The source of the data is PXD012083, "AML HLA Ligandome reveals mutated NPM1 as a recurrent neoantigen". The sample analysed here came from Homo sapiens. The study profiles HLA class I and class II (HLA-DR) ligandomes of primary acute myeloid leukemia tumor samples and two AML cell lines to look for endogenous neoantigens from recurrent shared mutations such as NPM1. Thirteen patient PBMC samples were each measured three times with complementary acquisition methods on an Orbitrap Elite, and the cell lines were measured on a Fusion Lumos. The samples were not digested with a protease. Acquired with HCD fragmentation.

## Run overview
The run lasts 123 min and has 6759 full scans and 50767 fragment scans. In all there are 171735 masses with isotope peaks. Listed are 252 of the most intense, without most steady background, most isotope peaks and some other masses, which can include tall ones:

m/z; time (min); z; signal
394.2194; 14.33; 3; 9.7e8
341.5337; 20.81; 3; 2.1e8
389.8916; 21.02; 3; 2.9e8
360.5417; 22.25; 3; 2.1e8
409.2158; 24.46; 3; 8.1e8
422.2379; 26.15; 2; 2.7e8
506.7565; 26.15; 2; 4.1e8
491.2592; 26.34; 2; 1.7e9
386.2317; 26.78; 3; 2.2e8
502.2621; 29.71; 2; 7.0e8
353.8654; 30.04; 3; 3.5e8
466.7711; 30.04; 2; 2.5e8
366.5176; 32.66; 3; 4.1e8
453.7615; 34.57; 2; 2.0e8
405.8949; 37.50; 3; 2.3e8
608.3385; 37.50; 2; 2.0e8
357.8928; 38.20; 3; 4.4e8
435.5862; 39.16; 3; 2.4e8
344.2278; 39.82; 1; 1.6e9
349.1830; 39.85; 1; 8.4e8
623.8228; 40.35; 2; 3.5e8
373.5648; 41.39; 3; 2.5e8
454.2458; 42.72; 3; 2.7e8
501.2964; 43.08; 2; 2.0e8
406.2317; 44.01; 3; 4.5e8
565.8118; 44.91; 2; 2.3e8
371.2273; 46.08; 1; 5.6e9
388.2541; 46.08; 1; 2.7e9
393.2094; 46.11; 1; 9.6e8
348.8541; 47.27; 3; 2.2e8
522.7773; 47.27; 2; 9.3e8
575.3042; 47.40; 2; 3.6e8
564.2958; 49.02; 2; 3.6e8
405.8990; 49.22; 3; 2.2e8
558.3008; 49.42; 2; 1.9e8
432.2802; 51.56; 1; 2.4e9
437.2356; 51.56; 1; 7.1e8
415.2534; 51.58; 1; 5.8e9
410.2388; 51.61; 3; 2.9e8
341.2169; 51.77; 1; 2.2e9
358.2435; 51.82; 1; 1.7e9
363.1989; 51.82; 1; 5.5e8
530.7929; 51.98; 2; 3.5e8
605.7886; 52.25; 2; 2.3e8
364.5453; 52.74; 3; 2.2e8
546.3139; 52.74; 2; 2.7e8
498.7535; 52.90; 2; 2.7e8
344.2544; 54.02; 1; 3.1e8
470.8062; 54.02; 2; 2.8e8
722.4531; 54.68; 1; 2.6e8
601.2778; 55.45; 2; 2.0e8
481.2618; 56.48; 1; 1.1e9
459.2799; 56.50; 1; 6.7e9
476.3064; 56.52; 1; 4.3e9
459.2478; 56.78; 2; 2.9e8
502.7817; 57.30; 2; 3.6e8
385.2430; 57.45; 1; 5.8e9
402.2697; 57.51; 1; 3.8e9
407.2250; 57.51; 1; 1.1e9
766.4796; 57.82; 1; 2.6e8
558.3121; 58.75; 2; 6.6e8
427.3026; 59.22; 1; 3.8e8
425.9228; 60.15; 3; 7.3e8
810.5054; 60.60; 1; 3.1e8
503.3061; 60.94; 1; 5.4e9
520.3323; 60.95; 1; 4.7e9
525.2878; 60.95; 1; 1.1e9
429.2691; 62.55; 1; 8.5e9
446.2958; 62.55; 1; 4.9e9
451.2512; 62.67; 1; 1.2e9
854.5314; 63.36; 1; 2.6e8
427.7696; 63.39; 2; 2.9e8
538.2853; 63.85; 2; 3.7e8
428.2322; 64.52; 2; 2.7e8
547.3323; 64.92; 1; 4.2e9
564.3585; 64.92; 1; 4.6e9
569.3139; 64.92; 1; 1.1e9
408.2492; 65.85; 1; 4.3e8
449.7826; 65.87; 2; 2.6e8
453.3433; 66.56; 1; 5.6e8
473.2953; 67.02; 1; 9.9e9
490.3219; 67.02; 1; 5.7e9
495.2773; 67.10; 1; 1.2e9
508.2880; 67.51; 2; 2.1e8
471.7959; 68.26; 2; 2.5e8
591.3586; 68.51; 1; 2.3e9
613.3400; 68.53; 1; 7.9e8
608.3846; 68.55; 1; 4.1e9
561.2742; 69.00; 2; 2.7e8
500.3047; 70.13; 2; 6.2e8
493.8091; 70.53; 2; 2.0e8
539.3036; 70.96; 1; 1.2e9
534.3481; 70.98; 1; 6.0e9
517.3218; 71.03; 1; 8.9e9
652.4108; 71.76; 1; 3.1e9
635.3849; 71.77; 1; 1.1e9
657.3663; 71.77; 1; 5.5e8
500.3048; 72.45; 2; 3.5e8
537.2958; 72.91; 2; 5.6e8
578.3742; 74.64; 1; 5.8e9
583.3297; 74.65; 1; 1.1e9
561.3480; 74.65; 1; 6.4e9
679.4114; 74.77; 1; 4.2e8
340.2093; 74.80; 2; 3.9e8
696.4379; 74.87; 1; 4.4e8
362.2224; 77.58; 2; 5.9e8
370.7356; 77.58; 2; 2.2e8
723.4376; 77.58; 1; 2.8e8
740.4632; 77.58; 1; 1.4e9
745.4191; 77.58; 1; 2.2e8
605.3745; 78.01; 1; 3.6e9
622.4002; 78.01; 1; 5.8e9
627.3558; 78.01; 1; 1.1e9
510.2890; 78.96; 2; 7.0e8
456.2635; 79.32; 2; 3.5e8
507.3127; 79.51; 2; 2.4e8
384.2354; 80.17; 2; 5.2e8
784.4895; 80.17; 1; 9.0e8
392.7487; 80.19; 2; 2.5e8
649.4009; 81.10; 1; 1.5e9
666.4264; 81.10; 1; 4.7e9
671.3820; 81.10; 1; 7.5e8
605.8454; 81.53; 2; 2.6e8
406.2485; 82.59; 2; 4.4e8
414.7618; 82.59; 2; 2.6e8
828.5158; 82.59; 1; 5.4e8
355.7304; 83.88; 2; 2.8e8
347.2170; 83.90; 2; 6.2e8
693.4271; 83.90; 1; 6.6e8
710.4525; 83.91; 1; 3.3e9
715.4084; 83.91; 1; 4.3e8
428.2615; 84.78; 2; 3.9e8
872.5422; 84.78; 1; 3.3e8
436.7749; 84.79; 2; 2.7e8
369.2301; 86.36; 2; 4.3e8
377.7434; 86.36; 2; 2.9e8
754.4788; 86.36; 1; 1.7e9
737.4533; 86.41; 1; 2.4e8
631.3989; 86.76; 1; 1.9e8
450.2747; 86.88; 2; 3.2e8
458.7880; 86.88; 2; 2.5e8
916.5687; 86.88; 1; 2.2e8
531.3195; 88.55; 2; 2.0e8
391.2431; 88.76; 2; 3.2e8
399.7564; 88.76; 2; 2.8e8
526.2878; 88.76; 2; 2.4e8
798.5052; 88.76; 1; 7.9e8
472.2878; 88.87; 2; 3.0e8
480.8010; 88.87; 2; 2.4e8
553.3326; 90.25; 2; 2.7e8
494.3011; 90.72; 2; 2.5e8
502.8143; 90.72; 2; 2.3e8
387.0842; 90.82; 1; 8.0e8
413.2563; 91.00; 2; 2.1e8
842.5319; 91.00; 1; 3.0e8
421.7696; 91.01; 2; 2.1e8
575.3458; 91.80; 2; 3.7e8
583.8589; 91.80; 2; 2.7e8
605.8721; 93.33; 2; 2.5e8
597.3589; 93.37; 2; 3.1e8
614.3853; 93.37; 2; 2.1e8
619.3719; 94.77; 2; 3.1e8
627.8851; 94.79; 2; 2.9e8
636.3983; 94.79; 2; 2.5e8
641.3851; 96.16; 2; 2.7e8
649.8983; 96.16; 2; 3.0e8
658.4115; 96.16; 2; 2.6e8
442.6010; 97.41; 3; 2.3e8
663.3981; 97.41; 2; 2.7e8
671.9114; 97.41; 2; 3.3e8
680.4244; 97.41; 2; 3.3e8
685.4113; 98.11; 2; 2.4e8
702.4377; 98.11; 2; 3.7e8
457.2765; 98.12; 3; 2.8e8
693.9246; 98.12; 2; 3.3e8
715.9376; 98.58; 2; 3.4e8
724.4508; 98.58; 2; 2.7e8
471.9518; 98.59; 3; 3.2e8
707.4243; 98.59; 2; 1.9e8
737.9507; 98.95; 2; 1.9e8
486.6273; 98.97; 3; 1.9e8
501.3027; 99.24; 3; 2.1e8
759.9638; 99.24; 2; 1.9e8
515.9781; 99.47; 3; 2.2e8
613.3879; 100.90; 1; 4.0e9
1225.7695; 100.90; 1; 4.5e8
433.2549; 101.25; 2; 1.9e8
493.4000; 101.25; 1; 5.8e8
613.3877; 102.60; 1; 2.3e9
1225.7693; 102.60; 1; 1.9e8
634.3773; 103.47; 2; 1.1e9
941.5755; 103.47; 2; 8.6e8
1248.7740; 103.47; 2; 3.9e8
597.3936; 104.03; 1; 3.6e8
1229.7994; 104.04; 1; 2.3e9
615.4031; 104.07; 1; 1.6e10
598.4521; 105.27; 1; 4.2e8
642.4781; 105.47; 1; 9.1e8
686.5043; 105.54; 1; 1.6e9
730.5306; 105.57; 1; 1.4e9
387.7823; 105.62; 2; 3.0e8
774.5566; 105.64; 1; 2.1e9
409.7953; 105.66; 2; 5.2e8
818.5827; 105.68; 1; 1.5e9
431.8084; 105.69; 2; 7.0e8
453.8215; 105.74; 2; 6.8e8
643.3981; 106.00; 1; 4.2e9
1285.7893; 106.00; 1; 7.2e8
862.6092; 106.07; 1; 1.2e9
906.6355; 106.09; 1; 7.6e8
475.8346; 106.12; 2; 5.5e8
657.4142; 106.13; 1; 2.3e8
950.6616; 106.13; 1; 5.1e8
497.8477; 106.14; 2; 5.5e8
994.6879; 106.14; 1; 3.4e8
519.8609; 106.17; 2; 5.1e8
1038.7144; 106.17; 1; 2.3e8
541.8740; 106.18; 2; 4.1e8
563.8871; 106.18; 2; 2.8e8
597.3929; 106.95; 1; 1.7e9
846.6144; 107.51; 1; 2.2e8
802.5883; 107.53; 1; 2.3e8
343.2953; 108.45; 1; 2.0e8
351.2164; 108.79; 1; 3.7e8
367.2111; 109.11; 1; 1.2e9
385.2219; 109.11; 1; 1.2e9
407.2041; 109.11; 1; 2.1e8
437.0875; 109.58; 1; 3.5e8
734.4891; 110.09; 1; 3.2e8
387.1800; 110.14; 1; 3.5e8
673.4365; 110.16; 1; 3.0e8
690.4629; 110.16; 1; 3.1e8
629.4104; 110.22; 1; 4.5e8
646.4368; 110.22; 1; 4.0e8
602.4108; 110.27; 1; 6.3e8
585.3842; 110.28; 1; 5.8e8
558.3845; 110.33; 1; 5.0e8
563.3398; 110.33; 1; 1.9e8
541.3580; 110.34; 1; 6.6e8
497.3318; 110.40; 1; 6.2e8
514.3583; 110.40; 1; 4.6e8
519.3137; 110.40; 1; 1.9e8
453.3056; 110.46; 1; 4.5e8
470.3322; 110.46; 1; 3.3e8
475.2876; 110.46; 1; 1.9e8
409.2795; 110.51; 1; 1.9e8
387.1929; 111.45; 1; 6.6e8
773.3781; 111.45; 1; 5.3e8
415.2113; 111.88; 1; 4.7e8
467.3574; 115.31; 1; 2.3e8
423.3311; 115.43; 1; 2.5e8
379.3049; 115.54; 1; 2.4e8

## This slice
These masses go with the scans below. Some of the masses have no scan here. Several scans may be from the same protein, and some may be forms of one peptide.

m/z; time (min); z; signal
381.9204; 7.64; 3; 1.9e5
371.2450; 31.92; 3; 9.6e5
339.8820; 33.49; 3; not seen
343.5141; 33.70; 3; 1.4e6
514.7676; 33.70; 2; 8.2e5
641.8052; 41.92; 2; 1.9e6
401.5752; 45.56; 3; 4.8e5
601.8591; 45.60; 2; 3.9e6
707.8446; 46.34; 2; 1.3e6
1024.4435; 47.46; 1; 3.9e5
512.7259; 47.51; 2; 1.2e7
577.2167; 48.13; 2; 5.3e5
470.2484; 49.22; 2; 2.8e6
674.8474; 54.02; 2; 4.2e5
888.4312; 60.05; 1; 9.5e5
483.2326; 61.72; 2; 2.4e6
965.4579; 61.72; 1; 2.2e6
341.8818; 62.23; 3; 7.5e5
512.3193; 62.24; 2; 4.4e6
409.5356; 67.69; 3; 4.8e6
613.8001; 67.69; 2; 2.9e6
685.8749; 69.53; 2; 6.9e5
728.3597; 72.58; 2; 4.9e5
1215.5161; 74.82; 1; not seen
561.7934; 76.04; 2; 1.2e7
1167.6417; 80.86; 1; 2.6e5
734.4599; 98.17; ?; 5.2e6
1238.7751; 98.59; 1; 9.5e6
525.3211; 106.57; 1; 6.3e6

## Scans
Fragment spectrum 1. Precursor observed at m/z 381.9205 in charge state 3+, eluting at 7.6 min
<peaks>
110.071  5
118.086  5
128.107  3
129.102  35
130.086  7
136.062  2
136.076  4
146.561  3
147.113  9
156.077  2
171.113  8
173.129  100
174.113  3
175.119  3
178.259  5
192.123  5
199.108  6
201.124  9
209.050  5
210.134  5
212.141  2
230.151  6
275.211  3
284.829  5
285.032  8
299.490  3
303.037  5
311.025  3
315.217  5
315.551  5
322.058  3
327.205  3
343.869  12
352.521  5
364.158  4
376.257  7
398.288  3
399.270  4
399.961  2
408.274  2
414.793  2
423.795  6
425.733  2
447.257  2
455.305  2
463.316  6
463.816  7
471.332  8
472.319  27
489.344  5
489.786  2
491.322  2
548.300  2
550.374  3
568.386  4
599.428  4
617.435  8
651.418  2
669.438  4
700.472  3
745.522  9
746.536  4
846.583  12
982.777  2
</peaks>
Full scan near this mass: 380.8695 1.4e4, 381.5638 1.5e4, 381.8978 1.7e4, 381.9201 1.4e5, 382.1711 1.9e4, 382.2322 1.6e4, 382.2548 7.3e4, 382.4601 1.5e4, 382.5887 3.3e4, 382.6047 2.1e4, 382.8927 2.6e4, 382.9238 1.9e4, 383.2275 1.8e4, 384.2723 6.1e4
Top candidate: SLPTKKITKK
Conf.: almost certain
Ions assigned:
  147.113 y1
  275.211 y2
  376.257 y3
  489.344 y4
  617.435 y5
  745.522 y6
  846.583 y7
  423.795 y7^2
  472.319 y8^2
  315.217 y8^3
  201.124 b2
  129.102 y1-18
  130.086 y1-17
  471.332 y4-18
  599.428 y5-18
  414.793 y7-18^2
  463.316 y8-18^2
  173.129 a2
  171.113 PT-28 internal
  199.108 PT internal
  212.141 TK-18 internal
  230.151 TK internal
  327.205 PTK internal
  568.386 PTKKI internal
  315.551 y8^3 iso1
  463.816 y8-18^2 iso1

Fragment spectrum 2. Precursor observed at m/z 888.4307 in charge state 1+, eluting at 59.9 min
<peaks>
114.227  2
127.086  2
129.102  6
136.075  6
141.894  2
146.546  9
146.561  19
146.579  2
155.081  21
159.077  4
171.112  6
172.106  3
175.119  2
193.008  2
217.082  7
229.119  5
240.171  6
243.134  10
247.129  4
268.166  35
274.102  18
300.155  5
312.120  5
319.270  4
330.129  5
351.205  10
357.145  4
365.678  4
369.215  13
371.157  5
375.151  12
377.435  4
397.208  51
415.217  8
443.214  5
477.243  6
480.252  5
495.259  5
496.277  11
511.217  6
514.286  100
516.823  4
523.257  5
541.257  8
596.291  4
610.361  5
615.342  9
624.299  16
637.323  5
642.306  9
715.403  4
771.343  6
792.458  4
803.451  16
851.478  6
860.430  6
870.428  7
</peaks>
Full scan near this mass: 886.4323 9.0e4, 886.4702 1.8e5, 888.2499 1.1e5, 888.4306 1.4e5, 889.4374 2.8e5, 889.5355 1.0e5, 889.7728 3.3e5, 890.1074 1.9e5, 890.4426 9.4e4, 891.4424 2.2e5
Top candidate: TGDTPGLEV
Conf.: almost certain
Ions assigned:
  247.129 y2
  514.286 y5
  615.342 y6
  159.077 b2
  274.102 b3
  375.151 b4
  642.306 b7
  771.343 b8
  229.119 y2-18
  496.277 y5-18
  357.145 b4-18
  511.217 b6-18
  624.299 b7-18
  870.428 precursor-18
  268.166 PGL internal
  300.155 GLE internal
  369.215 TPGL internal
  371.157 GDTP internal
  397.208 PGLE internal

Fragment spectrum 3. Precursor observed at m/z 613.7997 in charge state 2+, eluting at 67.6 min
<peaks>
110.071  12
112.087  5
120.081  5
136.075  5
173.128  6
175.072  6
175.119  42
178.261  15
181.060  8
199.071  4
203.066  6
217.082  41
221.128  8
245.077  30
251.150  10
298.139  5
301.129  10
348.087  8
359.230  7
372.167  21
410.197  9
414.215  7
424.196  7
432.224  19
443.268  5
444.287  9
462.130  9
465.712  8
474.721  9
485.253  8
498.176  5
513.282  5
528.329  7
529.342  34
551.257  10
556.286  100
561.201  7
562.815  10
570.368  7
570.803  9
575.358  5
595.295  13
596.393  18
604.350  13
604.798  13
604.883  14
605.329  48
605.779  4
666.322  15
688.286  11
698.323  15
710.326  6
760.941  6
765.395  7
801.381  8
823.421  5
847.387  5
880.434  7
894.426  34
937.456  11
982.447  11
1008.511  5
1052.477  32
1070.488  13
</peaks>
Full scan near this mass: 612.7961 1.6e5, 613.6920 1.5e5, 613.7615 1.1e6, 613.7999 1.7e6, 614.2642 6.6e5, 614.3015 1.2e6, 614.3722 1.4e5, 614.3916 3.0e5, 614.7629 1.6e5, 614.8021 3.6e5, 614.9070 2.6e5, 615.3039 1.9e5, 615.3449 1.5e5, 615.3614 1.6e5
Top candidate: DSIGRFFGGDR
Conf.: almost certain
Ions assigned:
  175.119 y1
  551.257 y5
  698.323 y6
  556.286 y10^2
  203.066 b2
  823.421 b7
  880.434 b8
  937.456 b9
  1052.477 b10
  894.426 y8-17
  298.139 b3-18
  175.072 a2
  604.798 precursor-18^2
  112.087 imm R-17
  120.081 imm F
Likely interfering peptide: DECNVAYHIY [z=2] - b2 245.077, b3 348.087, y3 432.224, b4 462.130, b5 561.201, y5 666.322, y6 765.395, y8 982.447

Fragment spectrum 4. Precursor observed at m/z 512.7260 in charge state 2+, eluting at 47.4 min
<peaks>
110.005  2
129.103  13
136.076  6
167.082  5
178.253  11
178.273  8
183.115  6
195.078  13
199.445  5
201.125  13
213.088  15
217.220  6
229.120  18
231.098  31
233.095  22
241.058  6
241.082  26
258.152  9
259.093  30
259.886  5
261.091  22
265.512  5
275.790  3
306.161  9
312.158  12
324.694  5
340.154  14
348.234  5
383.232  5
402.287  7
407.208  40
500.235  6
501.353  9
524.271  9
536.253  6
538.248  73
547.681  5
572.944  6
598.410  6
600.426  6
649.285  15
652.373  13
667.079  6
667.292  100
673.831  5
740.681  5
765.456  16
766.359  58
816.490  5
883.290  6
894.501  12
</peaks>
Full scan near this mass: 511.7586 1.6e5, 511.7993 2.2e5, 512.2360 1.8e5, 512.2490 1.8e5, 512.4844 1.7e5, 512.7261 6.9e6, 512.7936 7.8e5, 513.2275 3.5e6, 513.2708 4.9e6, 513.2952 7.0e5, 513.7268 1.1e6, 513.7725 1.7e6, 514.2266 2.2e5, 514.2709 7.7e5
Top candidate: EEVEMTRM
Conf.: almost certain
Ions assigned:
  306.161 y2
  407.208 y3
  538.248 y4
  667.292 y5
  766.359 y6
  259.093 b2
  649.285 y5-18
  241.082 b2-18
  340.154 b3-18
  231.098 a2
  201.125 EV-28 internal
  229.120 EV internal
  233.095 MT internal
Likely interfering peptide: MEIKVKDY [z=2] - b2 261.091, y4 524.271, y5 652.373, y6 765.456, y7 894.501

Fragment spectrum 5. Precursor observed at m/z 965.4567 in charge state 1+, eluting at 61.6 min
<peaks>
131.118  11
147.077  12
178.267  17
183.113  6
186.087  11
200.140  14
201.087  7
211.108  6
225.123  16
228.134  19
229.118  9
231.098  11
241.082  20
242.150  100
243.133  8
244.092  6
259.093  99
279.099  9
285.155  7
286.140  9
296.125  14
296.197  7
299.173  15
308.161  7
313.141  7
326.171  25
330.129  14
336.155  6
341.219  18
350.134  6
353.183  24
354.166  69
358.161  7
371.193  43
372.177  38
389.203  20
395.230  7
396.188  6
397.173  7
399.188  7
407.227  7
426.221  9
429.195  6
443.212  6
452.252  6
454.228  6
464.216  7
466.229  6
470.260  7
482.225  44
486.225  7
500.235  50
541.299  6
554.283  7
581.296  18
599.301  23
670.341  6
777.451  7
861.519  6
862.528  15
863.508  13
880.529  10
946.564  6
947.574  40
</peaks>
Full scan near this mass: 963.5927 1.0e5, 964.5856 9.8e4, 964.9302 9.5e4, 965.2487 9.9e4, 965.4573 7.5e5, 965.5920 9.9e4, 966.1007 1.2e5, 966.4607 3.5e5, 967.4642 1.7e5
Top candidate: EELQVANY
Conf.: almost certain
Ions assigned:
  296.125 y2
  466.229 y4
  259.093 b2
  372.177 b3
  500.235 b4
  599.301 b5
  670.341 b6
  482.225 b4-18
  581.296 b5-18
  231.098 a2
  285.155 VAN internal
  299.173 QVA internal
  341.219 LQV internal
  353.183 ELQ-18 internal
  371.193 ELQ internal
  470.260 ELQV internal

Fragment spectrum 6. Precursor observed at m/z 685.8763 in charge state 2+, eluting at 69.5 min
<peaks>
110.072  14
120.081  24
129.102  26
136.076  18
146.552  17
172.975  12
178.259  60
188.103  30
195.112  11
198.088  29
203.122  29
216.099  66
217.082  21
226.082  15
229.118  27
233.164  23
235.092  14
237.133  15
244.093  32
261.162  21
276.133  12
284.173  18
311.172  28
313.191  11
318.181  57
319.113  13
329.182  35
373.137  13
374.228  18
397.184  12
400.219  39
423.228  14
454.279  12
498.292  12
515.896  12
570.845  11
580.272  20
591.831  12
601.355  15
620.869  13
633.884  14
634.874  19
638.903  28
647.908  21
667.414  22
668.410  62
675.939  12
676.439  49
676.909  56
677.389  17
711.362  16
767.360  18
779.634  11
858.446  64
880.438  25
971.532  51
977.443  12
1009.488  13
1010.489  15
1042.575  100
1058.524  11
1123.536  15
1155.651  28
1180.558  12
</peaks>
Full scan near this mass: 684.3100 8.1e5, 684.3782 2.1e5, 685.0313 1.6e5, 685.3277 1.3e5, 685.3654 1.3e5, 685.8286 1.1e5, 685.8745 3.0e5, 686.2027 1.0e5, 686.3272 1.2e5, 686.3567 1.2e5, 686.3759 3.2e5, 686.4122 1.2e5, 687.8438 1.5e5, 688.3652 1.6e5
Top candidate: NTIAIFQEAVHK
Conf.: almost certain
Ions assigned:
  284.173 y2
  454.279 y4
  858.446 y7
  971.532 y8
  1042.575 y9
  1155.651 y10
  216.099 b2
  329.182 b3
  400.219 b4
  129.102 y1-18
  198.088 b2-18
  311.172 b3-18
  188.103 a2
  110.072 imm H
  120.081 imm F

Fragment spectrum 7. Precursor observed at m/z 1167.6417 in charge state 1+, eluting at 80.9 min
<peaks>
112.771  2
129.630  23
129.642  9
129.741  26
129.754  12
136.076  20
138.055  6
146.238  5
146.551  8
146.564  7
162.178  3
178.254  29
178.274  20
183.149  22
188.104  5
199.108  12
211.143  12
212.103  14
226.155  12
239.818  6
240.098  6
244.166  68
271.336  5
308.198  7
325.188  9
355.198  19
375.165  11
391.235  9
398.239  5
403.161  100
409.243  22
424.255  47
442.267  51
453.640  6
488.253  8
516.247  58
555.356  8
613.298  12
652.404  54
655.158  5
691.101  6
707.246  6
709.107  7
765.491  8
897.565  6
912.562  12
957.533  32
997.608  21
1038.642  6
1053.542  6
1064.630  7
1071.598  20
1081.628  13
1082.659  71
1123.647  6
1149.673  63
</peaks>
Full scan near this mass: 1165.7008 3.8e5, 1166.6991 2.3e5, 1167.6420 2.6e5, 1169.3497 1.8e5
Top candidate: [-17.0265]-QQYLPLPTPK
Conf.: almost certain
Ions assigned:
  244.166 y2
  442.267 y4
  555.356 y5
  652.404 y6
  765.491 y7
  240.098 b2
  403.161 b3
  516.247 b4
  613.298 b5
  226.155 y2-18
  424.255 y4-18
  212.103 a2
  375.165 a3
  488.253 a4
  308.198 PLP internal
  409.243 PLPT internal
  136.076 imm Y

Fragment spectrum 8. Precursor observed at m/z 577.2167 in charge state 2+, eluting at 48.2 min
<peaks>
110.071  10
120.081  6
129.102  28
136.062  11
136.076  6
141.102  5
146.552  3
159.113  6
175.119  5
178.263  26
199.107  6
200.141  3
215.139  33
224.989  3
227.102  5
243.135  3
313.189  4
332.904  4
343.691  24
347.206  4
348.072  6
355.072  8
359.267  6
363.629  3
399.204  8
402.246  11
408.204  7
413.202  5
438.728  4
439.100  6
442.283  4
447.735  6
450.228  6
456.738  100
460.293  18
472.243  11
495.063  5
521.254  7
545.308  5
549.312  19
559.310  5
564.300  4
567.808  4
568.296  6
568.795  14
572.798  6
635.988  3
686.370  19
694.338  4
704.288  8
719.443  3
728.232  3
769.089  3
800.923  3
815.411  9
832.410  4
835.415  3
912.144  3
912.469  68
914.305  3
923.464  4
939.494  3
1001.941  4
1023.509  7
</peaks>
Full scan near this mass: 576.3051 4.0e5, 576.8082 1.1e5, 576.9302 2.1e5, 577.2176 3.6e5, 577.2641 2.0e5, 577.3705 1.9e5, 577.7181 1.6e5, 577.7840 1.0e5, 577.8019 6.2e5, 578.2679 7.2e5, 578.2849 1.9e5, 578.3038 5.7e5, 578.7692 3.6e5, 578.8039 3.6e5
Top candidate: unknown

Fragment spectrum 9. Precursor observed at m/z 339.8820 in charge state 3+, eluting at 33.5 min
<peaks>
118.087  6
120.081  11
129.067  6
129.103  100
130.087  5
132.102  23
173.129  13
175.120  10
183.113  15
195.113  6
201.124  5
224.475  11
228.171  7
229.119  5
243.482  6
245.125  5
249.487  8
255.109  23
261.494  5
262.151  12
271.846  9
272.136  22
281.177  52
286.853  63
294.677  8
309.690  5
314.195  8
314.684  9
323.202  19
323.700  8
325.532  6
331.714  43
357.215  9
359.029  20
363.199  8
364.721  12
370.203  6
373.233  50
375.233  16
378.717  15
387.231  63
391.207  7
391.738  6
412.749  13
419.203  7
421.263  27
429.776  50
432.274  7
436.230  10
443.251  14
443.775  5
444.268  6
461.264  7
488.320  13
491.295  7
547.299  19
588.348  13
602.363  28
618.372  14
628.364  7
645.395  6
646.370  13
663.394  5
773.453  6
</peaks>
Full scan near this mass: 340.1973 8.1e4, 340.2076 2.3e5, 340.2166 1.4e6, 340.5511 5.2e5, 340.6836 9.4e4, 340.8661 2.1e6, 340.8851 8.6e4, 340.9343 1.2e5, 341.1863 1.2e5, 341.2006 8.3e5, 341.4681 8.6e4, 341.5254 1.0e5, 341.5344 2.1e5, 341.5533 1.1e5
Top candidate: RRFKGQIL
Conf.: highly likely
Ions assigned:
  132.102 y1
  645.395 b5
  323.202 b5^2
  773.453 b6
  387.231 b6^2
  443.775 b7^2
  443.251 b3-17
  628.364 b5-17
  314.195 b5-18^2
  314.684 b5-17^2
  378.717 b6-17^2
  120.081 imm F

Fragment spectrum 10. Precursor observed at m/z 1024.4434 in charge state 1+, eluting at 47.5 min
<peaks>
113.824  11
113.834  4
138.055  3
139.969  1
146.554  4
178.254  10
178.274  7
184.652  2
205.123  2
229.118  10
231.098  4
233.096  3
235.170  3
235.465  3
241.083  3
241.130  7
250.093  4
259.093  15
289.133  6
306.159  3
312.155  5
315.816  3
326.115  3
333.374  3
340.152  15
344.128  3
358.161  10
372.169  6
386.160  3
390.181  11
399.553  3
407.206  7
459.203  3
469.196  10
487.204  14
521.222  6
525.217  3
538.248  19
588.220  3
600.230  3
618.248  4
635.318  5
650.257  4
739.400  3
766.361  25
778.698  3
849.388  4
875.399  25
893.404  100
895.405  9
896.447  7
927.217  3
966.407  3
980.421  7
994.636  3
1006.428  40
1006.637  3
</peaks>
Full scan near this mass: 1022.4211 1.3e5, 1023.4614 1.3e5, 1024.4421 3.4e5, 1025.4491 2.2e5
The same neutral mass as scan 4, at another charge and at about the same time. Shared peaks include that scan's b2, y2, y3, y4 and y6.
Top candidate: EEVEMTRM
Conf.: almost certain
Ions assigned:
  306.159 y2
  407.206 y3
  538.248 y4
  766.361 y6
  895.405 y7
  259.093 b2
  358.161 b3
  487.204 b4
  618.248 b5
  875.399 b7
  521.222 y4-17
  650.257 y5-17
  469.196 b4-18
  600.230 b5-18
  231.098 a2
  1006.428 precursor-18
  229.118 EV internal
  233.096 MT internal

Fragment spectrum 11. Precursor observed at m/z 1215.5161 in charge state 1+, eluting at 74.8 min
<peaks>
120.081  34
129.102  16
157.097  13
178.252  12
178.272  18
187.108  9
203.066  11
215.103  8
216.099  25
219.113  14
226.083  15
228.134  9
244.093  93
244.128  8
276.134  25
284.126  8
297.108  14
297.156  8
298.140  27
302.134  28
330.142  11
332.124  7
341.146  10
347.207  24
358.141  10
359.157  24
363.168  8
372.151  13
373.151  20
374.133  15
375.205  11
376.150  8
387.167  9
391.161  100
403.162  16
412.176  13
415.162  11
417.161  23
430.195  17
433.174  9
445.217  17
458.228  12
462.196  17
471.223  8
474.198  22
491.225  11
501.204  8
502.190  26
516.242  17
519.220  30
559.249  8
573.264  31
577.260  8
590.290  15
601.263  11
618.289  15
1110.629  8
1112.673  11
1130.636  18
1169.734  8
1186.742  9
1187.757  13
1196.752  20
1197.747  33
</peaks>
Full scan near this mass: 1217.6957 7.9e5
Top candidate: NEFAGVSDVDY
Conf.: almost certain
Ions assigned:
  297.108 y2
  244.093 b2
  391.161 b3
  462.196 b4
  519.220 b5
  618.289 b6
  501.204 b5-18
  502.190 b5-17
  601.263 b6-17
  216.099 a2
  363.168 a3
  491.225 a5
  590.290 a6
  228.134 AGV internal
  244.128 GVS internal
  276.134 FAG internal
  284.126 VSD-18 internal
  302.134 VSD internal
  359.157 GVSD internal
  375.205 FAGV internal
  417.161 SDVD internal
  120.081 imm F

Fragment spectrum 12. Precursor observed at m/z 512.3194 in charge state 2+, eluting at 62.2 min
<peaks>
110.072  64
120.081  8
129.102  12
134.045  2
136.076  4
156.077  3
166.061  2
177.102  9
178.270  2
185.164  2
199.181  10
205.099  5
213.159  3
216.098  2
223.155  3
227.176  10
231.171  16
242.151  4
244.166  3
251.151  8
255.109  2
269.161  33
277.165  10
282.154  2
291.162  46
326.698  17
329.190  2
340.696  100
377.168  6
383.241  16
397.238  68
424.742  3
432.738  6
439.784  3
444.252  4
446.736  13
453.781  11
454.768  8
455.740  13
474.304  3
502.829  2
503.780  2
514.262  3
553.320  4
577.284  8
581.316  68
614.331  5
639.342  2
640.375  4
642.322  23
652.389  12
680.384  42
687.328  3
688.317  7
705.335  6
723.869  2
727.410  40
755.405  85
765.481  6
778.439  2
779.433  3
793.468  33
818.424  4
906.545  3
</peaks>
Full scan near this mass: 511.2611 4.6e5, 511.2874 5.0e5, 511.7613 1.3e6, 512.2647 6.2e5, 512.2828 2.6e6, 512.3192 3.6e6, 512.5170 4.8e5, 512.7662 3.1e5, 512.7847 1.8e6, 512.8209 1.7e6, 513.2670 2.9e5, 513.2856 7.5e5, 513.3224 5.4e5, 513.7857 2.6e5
Top candidate: SRLSHVLLV
Conf.: highly likely
Ions assigned:
  231.171 y2
  444.252 b4
  581.316 b5
  291.162 b5^2
  680.384 b6
  340.696 b6^2
  793.468 b7
  397.238 b7^2
  906.545 b8
  453.781 b8^2
  213.159 y2-18
  282.154 b5-18^2
  553.320 a5
  652.389 a6
  199.181 LL-28 internal
  227.176 LL internal
  110.072 imm H

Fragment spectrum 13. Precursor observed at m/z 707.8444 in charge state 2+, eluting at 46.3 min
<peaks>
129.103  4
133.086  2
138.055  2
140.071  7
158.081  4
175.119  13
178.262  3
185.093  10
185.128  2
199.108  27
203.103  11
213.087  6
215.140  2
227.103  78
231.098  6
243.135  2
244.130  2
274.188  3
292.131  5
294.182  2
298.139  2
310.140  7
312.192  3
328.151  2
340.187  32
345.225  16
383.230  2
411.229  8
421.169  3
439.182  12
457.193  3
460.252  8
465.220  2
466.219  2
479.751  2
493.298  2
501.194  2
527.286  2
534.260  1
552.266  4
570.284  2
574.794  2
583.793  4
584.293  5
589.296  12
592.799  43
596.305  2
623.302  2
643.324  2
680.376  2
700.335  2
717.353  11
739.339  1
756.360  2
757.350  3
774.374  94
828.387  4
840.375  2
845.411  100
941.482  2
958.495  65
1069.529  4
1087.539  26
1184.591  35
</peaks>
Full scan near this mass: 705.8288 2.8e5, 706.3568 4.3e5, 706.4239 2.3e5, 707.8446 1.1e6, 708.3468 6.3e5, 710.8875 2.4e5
Top candidate: ETPELAGQEDAVR
Conf.: almost certain
Ions assigned:
  175.119 y1
  274.188 y2
  345.225 y3
  460.252 y4
  589.296 y5
  717.353 y6
  774.374 y7
  845.411 y8
  958.495 y9
  479.751 y9^2
  1087.539 y10
  1184.591 y11
  592.799 y11^2
  643.324 y12^2
  231.098 b2
  328.151 b3
  457.193 b4
  756.360 y7-18
  757.350 y7-17
  828.387 y8-17
  1069.529 y10-18
  583.793 y11-18^2
  213.087 b2-18
  310.140 b3-18
  439.182 b4-18
  552.266 b5-18
  623.302 b6-18
  203.103 a2
  185.128 LA internal
  199.108 TP internal
  215.140 EL-28 internal
  227.103 PE internal
  243.135 EL internal
  340.187 PEL internal
  596.305 PELAGQ internal
  584.293 y11-18^2 iso1

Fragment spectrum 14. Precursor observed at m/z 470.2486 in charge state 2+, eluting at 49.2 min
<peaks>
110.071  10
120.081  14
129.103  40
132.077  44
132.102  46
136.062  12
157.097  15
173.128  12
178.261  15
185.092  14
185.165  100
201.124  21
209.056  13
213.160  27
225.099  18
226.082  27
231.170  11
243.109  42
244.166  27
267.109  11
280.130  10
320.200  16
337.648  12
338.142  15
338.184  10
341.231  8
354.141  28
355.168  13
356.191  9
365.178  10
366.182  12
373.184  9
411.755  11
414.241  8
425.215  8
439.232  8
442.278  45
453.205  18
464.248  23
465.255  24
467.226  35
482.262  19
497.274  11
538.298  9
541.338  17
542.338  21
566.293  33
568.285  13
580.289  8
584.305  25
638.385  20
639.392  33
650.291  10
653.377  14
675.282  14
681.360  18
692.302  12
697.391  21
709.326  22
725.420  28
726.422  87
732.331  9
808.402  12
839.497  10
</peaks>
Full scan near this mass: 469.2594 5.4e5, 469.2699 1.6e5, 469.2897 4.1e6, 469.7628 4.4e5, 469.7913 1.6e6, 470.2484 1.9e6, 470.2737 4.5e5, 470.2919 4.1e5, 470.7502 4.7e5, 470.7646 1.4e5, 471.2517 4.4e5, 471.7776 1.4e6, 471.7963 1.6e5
Top candidate: QNLSEHVL
Conf.: about even
Next best: NQLSHEVL - less likely
Ions assigned, assuming the first:
  132.102 y1
  231.170 y2
  497.274 y4
  584.305 y5
  697.391 y6
  243.109 b2
  356.191 b3
  709.326 b6
  355.168 b6^2
  808.402 b7
  213.160 y2-18
  566.293 y5-18
  225.099 b2-18
  226.082 b2-17
  338.184 b3-18
  425.215 b4-18
  692.302 b6-17
  354.141 SEH internal
  467.226 LSEH internal
  110.071 imm H

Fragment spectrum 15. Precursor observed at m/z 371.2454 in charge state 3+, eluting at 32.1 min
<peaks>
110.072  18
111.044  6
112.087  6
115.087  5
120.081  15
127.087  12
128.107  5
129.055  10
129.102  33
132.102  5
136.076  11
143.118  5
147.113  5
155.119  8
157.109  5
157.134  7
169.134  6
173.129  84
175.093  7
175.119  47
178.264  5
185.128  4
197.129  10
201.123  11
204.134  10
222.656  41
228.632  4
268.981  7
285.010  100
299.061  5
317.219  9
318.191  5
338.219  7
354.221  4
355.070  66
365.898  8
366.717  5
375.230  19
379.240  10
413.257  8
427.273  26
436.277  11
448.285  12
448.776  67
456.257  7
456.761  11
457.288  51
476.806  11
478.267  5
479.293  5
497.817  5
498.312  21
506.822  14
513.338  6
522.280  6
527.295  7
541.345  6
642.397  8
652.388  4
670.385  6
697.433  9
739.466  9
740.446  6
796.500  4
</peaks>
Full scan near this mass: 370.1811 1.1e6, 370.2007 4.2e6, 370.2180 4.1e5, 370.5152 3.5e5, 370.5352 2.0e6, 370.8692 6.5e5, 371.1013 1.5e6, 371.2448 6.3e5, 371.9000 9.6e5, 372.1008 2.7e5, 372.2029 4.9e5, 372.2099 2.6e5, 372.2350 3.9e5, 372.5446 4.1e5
Top candidate: KTKQLPVLGK
Conf.: less likely
Next best: VVQLTRLLGL - less likely; VVLGKIQGKGL - less likely
Ions assigned, assuming the first:
  147.113 y1
  204.134 y2
  317.219 y3
  513.338 y5
  129.102 y1-18

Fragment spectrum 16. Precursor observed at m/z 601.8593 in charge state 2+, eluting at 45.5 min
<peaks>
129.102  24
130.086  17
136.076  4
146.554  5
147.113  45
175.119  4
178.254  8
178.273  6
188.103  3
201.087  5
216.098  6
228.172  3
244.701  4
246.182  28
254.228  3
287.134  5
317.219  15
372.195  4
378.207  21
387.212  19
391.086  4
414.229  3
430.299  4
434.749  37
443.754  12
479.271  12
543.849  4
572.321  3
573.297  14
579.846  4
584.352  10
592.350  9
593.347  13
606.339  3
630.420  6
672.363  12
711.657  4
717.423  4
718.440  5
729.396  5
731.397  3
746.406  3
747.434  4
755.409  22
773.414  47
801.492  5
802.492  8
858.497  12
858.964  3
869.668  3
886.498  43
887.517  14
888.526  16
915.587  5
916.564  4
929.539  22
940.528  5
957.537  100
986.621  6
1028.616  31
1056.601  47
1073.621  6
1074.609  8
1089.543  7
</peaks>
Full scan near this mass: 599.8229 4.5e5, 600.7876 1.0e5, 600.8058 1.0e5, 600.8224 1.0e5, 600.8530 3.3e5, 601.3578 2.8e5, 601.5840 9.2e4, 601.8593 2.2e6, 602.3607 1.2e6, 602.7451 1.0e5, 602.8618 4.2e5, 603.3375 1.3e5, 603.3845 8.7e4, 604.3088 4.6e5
Top candidate: RVSTEVTLAVK
Conf.: almost certain
Ions assigned:
  147.113 y1
  246.182 y2
  317.219 y3
  430.299 y4
  630.420 y6
  573.297 b5
  672.363 b6
  773.414 b7
  387.212 b7^2
  886.498 b8
  443.754 b8^2
  957.537 b9
  479.271 b9^2
  1056.601 b10
  129.102 y1-18
  130.086 y1-17
  228.172 y2-18
  929.539 y9-18
  755.409 b7-18
  378.207 b7-18^2
  434.749 b8-18^2
  1028.616 a10
  593.347 precursor-17^2

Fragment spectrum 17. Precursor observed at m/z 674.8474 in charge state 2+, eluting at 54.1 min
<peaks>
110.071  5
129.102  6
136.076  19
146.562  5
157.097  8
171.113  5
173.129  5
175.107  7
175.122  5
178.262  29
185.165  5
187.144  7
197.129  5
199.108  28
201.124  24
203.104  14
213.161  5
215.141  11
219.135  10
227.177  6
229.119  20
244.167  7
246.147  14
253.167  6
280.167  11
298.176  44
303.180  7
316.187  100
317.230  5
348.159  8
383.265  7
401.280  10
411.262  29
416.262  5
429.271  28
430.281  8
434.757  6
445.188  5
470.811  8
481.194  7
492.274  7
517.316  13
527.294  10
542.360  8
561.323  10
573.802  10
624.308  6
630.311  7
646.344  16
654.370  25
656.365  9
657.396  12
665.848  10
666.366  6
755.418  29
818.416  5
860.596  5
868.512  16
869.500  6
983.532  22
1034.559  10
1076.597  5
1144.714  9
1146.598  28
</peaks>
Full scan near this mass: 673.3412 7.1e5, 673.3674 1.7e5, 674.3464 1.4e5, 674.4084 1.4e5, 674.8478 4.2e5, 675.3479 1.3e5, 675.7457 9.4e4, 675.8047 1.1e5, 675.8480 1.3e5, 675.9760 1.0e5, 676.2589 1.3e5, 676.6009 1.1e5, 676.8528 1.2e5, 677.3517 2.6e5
Top candidate: TTYDLTHTLQR
Conf.: almost certain
Ions assigned:
  175.122 y1
  303.180 y2
  416.262 y3
  517.316 y4
  654.370 y5
  755.418 y6
  868.512 y7
  434.757 y7^2
  983.532 y8
  492.274 y8^2
  1146.598 y9
  573.802 y9^2
  203.104 b2
  481.194 b4
  348.159 b3-18
  175.107 a2
  665.848 precursor-18^2
  110.071 imm H
  136.076 imm Y

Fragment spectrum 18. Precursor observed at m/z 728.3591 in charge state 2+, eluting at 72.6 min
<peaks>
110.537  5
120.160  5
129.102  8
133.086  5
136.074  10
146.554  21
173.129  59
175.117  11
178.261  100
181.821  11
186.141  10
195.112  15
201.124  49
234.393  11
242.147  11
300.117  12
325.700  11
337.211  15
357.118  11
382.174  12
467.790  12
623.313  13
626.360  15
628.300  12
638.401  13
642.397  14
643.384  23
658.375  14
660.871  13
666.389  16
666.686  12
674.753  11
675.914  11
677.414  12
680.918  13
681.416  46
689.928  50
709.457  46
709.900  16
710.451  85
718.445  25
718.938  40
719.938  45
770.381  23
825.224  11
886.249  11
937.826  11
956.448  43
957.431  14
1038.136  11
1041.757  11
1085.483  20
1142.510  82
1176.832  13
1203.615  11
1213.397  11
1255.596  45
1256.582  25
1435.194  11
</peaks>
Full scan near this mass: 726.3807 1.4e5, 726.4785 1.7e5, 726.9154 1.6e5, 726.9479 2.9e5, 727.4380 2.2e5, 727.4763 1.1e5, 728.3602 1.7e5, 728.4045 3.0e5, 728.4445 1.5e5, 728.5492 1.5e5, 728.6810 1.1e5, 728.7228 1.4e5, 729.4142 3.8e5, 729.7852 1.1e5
Top candidate: TVIGEGEFGEVYR
Conf.: almost certain
Ions assigned:
  175.117 y1
  623.313 y5
  770.381 y6
  956.448 y8
  1085.483 y9
  1142.510 y10
  1255.596 y11
  628.300 y11^2
  201.124 b2
  173.129 a2
  136.074 imm Y

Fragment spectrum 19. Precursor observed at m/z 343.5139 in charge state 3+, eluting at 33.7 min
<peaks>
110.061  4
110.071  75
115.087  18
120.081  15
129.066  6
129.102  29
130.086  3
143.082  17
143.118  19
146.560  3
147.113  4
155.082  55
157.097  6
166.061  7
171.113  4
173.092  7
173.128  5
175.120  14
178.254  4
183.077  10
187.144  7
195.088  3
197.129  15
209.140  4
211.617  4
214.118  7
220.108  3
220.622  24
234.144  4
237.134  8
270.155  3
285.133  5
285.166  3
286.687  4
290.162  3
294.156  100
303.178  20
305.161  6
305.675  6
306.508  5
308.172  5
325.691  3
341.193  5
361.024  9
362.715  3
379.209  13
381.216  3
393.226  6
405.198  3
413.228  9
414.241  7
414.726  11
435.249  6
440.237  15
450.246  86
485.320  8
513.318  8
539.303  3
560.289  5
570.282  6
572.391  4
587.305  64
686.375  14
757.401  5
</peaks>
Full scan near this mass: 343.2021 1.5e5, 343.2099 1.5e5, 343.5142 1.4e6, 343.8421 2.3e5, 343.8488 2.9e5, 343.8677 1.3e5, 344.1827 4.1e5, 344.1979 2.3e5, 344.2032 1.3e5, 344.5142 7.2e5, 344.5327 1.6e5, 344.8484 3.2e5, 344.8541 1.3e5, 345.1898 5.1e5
Top candidate: EAAAVHGARF
Conf.: almost certain
Ions assigned:
  393.226 y3
  450.246 y4
  587.305 y5
  294.156 y5^2
  686.375 y6
  379.209 y7^2
  414.726 y8^2
  305.161 y2-17
  570.282 y5-17
  183.077 b2-18
  173.092 a2
  115.087 AA-28 internal
  129.066 GA internal
  143.082 AA internal
  143.118 AV-28 internal
  171.113 AV internal
  195.088 HG internal
  209.140 VH-28 internal
  214.118 AAA internal
  237.134 VH internal
  285.166 GAR internal
  308.172 AVH internal
  110.071 imm H
  120.081 imm F

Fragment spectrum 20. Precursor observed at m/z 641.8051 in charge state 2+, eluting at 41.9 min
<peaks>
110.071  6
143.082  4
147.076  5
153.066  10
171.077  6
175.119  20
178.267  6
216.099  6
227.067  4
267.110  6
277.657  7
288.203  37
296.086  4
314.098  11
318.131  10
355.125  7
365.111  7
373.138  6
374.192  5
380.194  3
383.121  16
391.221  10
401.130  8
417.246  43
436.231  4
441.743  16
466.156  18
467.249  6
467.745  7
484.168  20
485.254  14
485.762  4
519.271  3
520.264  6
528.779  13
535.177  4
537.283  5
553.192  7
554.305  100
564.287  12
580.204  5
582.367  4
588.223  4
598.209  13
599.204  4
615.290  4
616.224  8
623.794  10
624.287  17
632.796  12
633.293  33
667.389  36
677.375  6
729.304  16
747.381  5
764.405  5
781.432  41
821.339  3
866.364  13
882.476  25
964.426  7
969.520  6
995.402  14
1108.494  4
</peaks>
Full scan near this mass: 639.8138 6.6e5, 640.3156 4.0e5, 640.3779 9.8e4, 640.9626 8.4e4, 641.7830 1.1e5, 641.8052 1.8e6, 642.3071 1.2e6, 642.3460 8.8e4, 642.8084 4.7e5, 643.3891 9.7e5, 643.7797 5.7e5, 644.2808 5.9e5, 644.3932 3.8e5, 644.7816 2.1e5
Top candidate: [-17.0265]-QDSSTNIHELR
Conf.: almost certain
Ions assigned:
  175.119 y1
  288.203 y2
  417.246 y3
  554.305 y4
  667.389 y5
  781.432 y6
  391.221 y6^2
  882.476 y7
  441.743 y7^2
  969.520 y8
  485.254 y8^2
  528.779 y9^2
  227.067 b2
  314.098 b3
  401.130 b4
  616.224 b6
  729.304 b7
  866.364 b8
  995.402 b9
  1108.494 b10
  537.283 y4-17
  764.405 y6-17
  520.264 y9-17^2
  296.086 b3-18
  383.121 b4-18
  484.168 b5-18
  598.209 b6-18
  373.138 a4
  588.223 a6
  632.796 precursor-18^2
  633.293 precursor-17^2
  216.099 TN internal
  267.110 HE internal
  380.194 IHE internal
  110.071 imm H

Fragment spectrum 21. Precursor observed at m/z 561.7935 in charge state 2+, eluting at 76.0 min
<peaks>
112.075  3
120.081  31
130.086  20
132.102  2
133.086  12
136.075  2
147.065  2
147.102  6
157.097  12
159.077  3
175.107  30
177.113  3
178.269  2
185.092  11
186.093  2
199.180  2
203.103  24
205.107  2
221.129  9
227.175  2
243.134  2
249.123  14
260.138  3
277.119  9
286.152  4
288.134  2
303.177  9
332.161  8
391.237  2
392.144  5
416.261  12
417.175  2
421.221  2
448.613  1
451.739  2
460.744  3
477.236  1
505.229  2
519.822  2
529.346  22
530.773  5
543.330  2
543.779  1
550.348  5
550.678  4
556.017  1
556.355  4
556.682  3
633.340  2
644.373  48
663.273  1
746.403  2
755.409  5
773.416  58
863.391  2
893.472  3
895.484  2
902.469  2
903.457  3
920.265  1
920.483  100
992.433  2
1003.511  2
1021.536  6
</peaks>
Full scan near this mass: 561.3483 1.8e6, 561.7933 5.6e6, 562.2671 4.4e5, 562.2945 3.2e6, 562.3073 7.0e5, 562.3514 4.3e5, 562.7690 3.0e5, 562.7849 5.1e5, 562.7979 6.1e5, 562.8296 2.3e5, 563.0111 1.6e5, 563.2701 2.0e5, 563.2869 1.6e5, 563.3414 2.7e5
Top candidate: TTFEDLIQR
Conf.: almost certain
Ions assigned:
  303.177 y2
  416.261 y3
  529.346 y4
  644.373 y5
  773.416 y6
  920.483 y7
  460.744 y7^2
  1021.536 y8
  203.103 b2
  286.152 y2-17
  755.409 y6-18
  902.469 y7-18
  903.457 y7-17
  451.739 y7-18^2
  1003.511 y8-18
  185.092 b2-18
  332.161 b3-18
  175.107 a2
  199.180 LI-28 internal
  221.129 TF-28 internal
  227.175 LI internal
  249.123 TF internal
  277.119 FE internal
  392.144 FED internal
  505.229 FEDL internal
  120.081 imm F

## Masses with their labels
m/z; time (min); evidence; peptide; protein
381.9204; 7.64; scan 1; SLPTKKITKK; SEC31A
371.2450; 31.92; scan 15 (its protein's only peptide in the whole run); KTKQLPVLGK (only a guess); GON4L (or a close relative), if the peptide is right (rests on one peptide)
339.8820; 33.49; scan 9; RRFKGQIL; RPL32
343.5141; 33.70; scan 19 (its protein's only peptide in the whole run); EAAAVHGARF; RBM26 (rests on one peptide)
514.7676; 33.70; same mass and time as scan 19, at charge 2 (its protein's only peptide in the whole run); EAAAVHGARF; RBM26 (rests on one peptide)
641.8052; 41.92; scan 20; [-17.0265]-QDSSTNIHELR; PNPLA2
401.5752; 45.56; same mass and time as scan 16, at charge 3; RVSTEVTLAVK; SACM1L
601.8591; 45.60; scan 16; RVSTEVTLAVK; SACM1L
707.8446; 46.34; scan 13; ETPELAGQEDAVR; REX1BD
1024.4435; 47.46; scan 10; EEVEMTRM; PMPCA
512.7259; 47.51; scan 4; EEVEMTRM; PMPCA
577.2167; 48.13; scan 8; no label; -
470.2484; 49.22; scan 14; QNLSEHVL (only a guess); -
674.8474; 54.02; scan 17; TTYDLTHTLQR; SACM1L
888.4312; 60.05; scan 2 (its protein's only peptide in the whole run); TGDTPGLEV; ZC3HC1 (rests on one peptide)
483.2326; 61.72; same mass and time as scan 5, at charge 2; EELQVANY; P4HA1
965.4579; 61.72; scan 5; EELQVANY; P4HA1
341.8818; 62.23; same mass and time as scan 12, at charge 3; SRLSHVLLV; FBXO38
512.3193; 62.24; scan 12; SRLSHVLLV; FBXO38
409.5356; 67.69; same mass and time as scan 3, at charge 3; DSIGRFFGGDR; MBP
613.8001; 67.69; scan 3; DSIGRFFGGDR; MBP
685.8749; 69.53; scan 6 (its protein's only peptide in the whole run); NTIAIFQEAVHK; IKBKE (rests on one peptide)
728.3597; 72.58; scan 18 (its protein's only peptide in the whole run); TVIGEGEFGEVYR; EPHA1 (rests on one peptide)
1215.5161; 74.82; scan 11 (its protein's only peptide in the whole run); NEFAGVSDVDY; ETNK1 (rests on one peptide)
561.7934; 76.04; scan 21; TTFEDLIQR; SEC31A
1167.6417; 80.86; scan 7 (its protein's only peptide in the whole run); [-17.0265]-QQYLPLPTPK; HSPA13 (rests on one peptide)
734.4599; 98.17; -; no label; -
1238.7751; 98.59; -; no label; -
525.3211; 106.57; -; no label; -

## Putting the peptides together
- Scans 1 and 21: 2 peptides of Protein transport protein Sec31A (SEC31A, O94979). These scans cover residues 1101-1110 and 1121-1129 of its 1220 residues.
- Scans 16 and 17: 2 peptides of Phosphatidylinositol-3-phosphatase SAC1 (SACM1L, Q9NTJ5). These scans cover residues 35-45 and 135-145 of its 587 residues.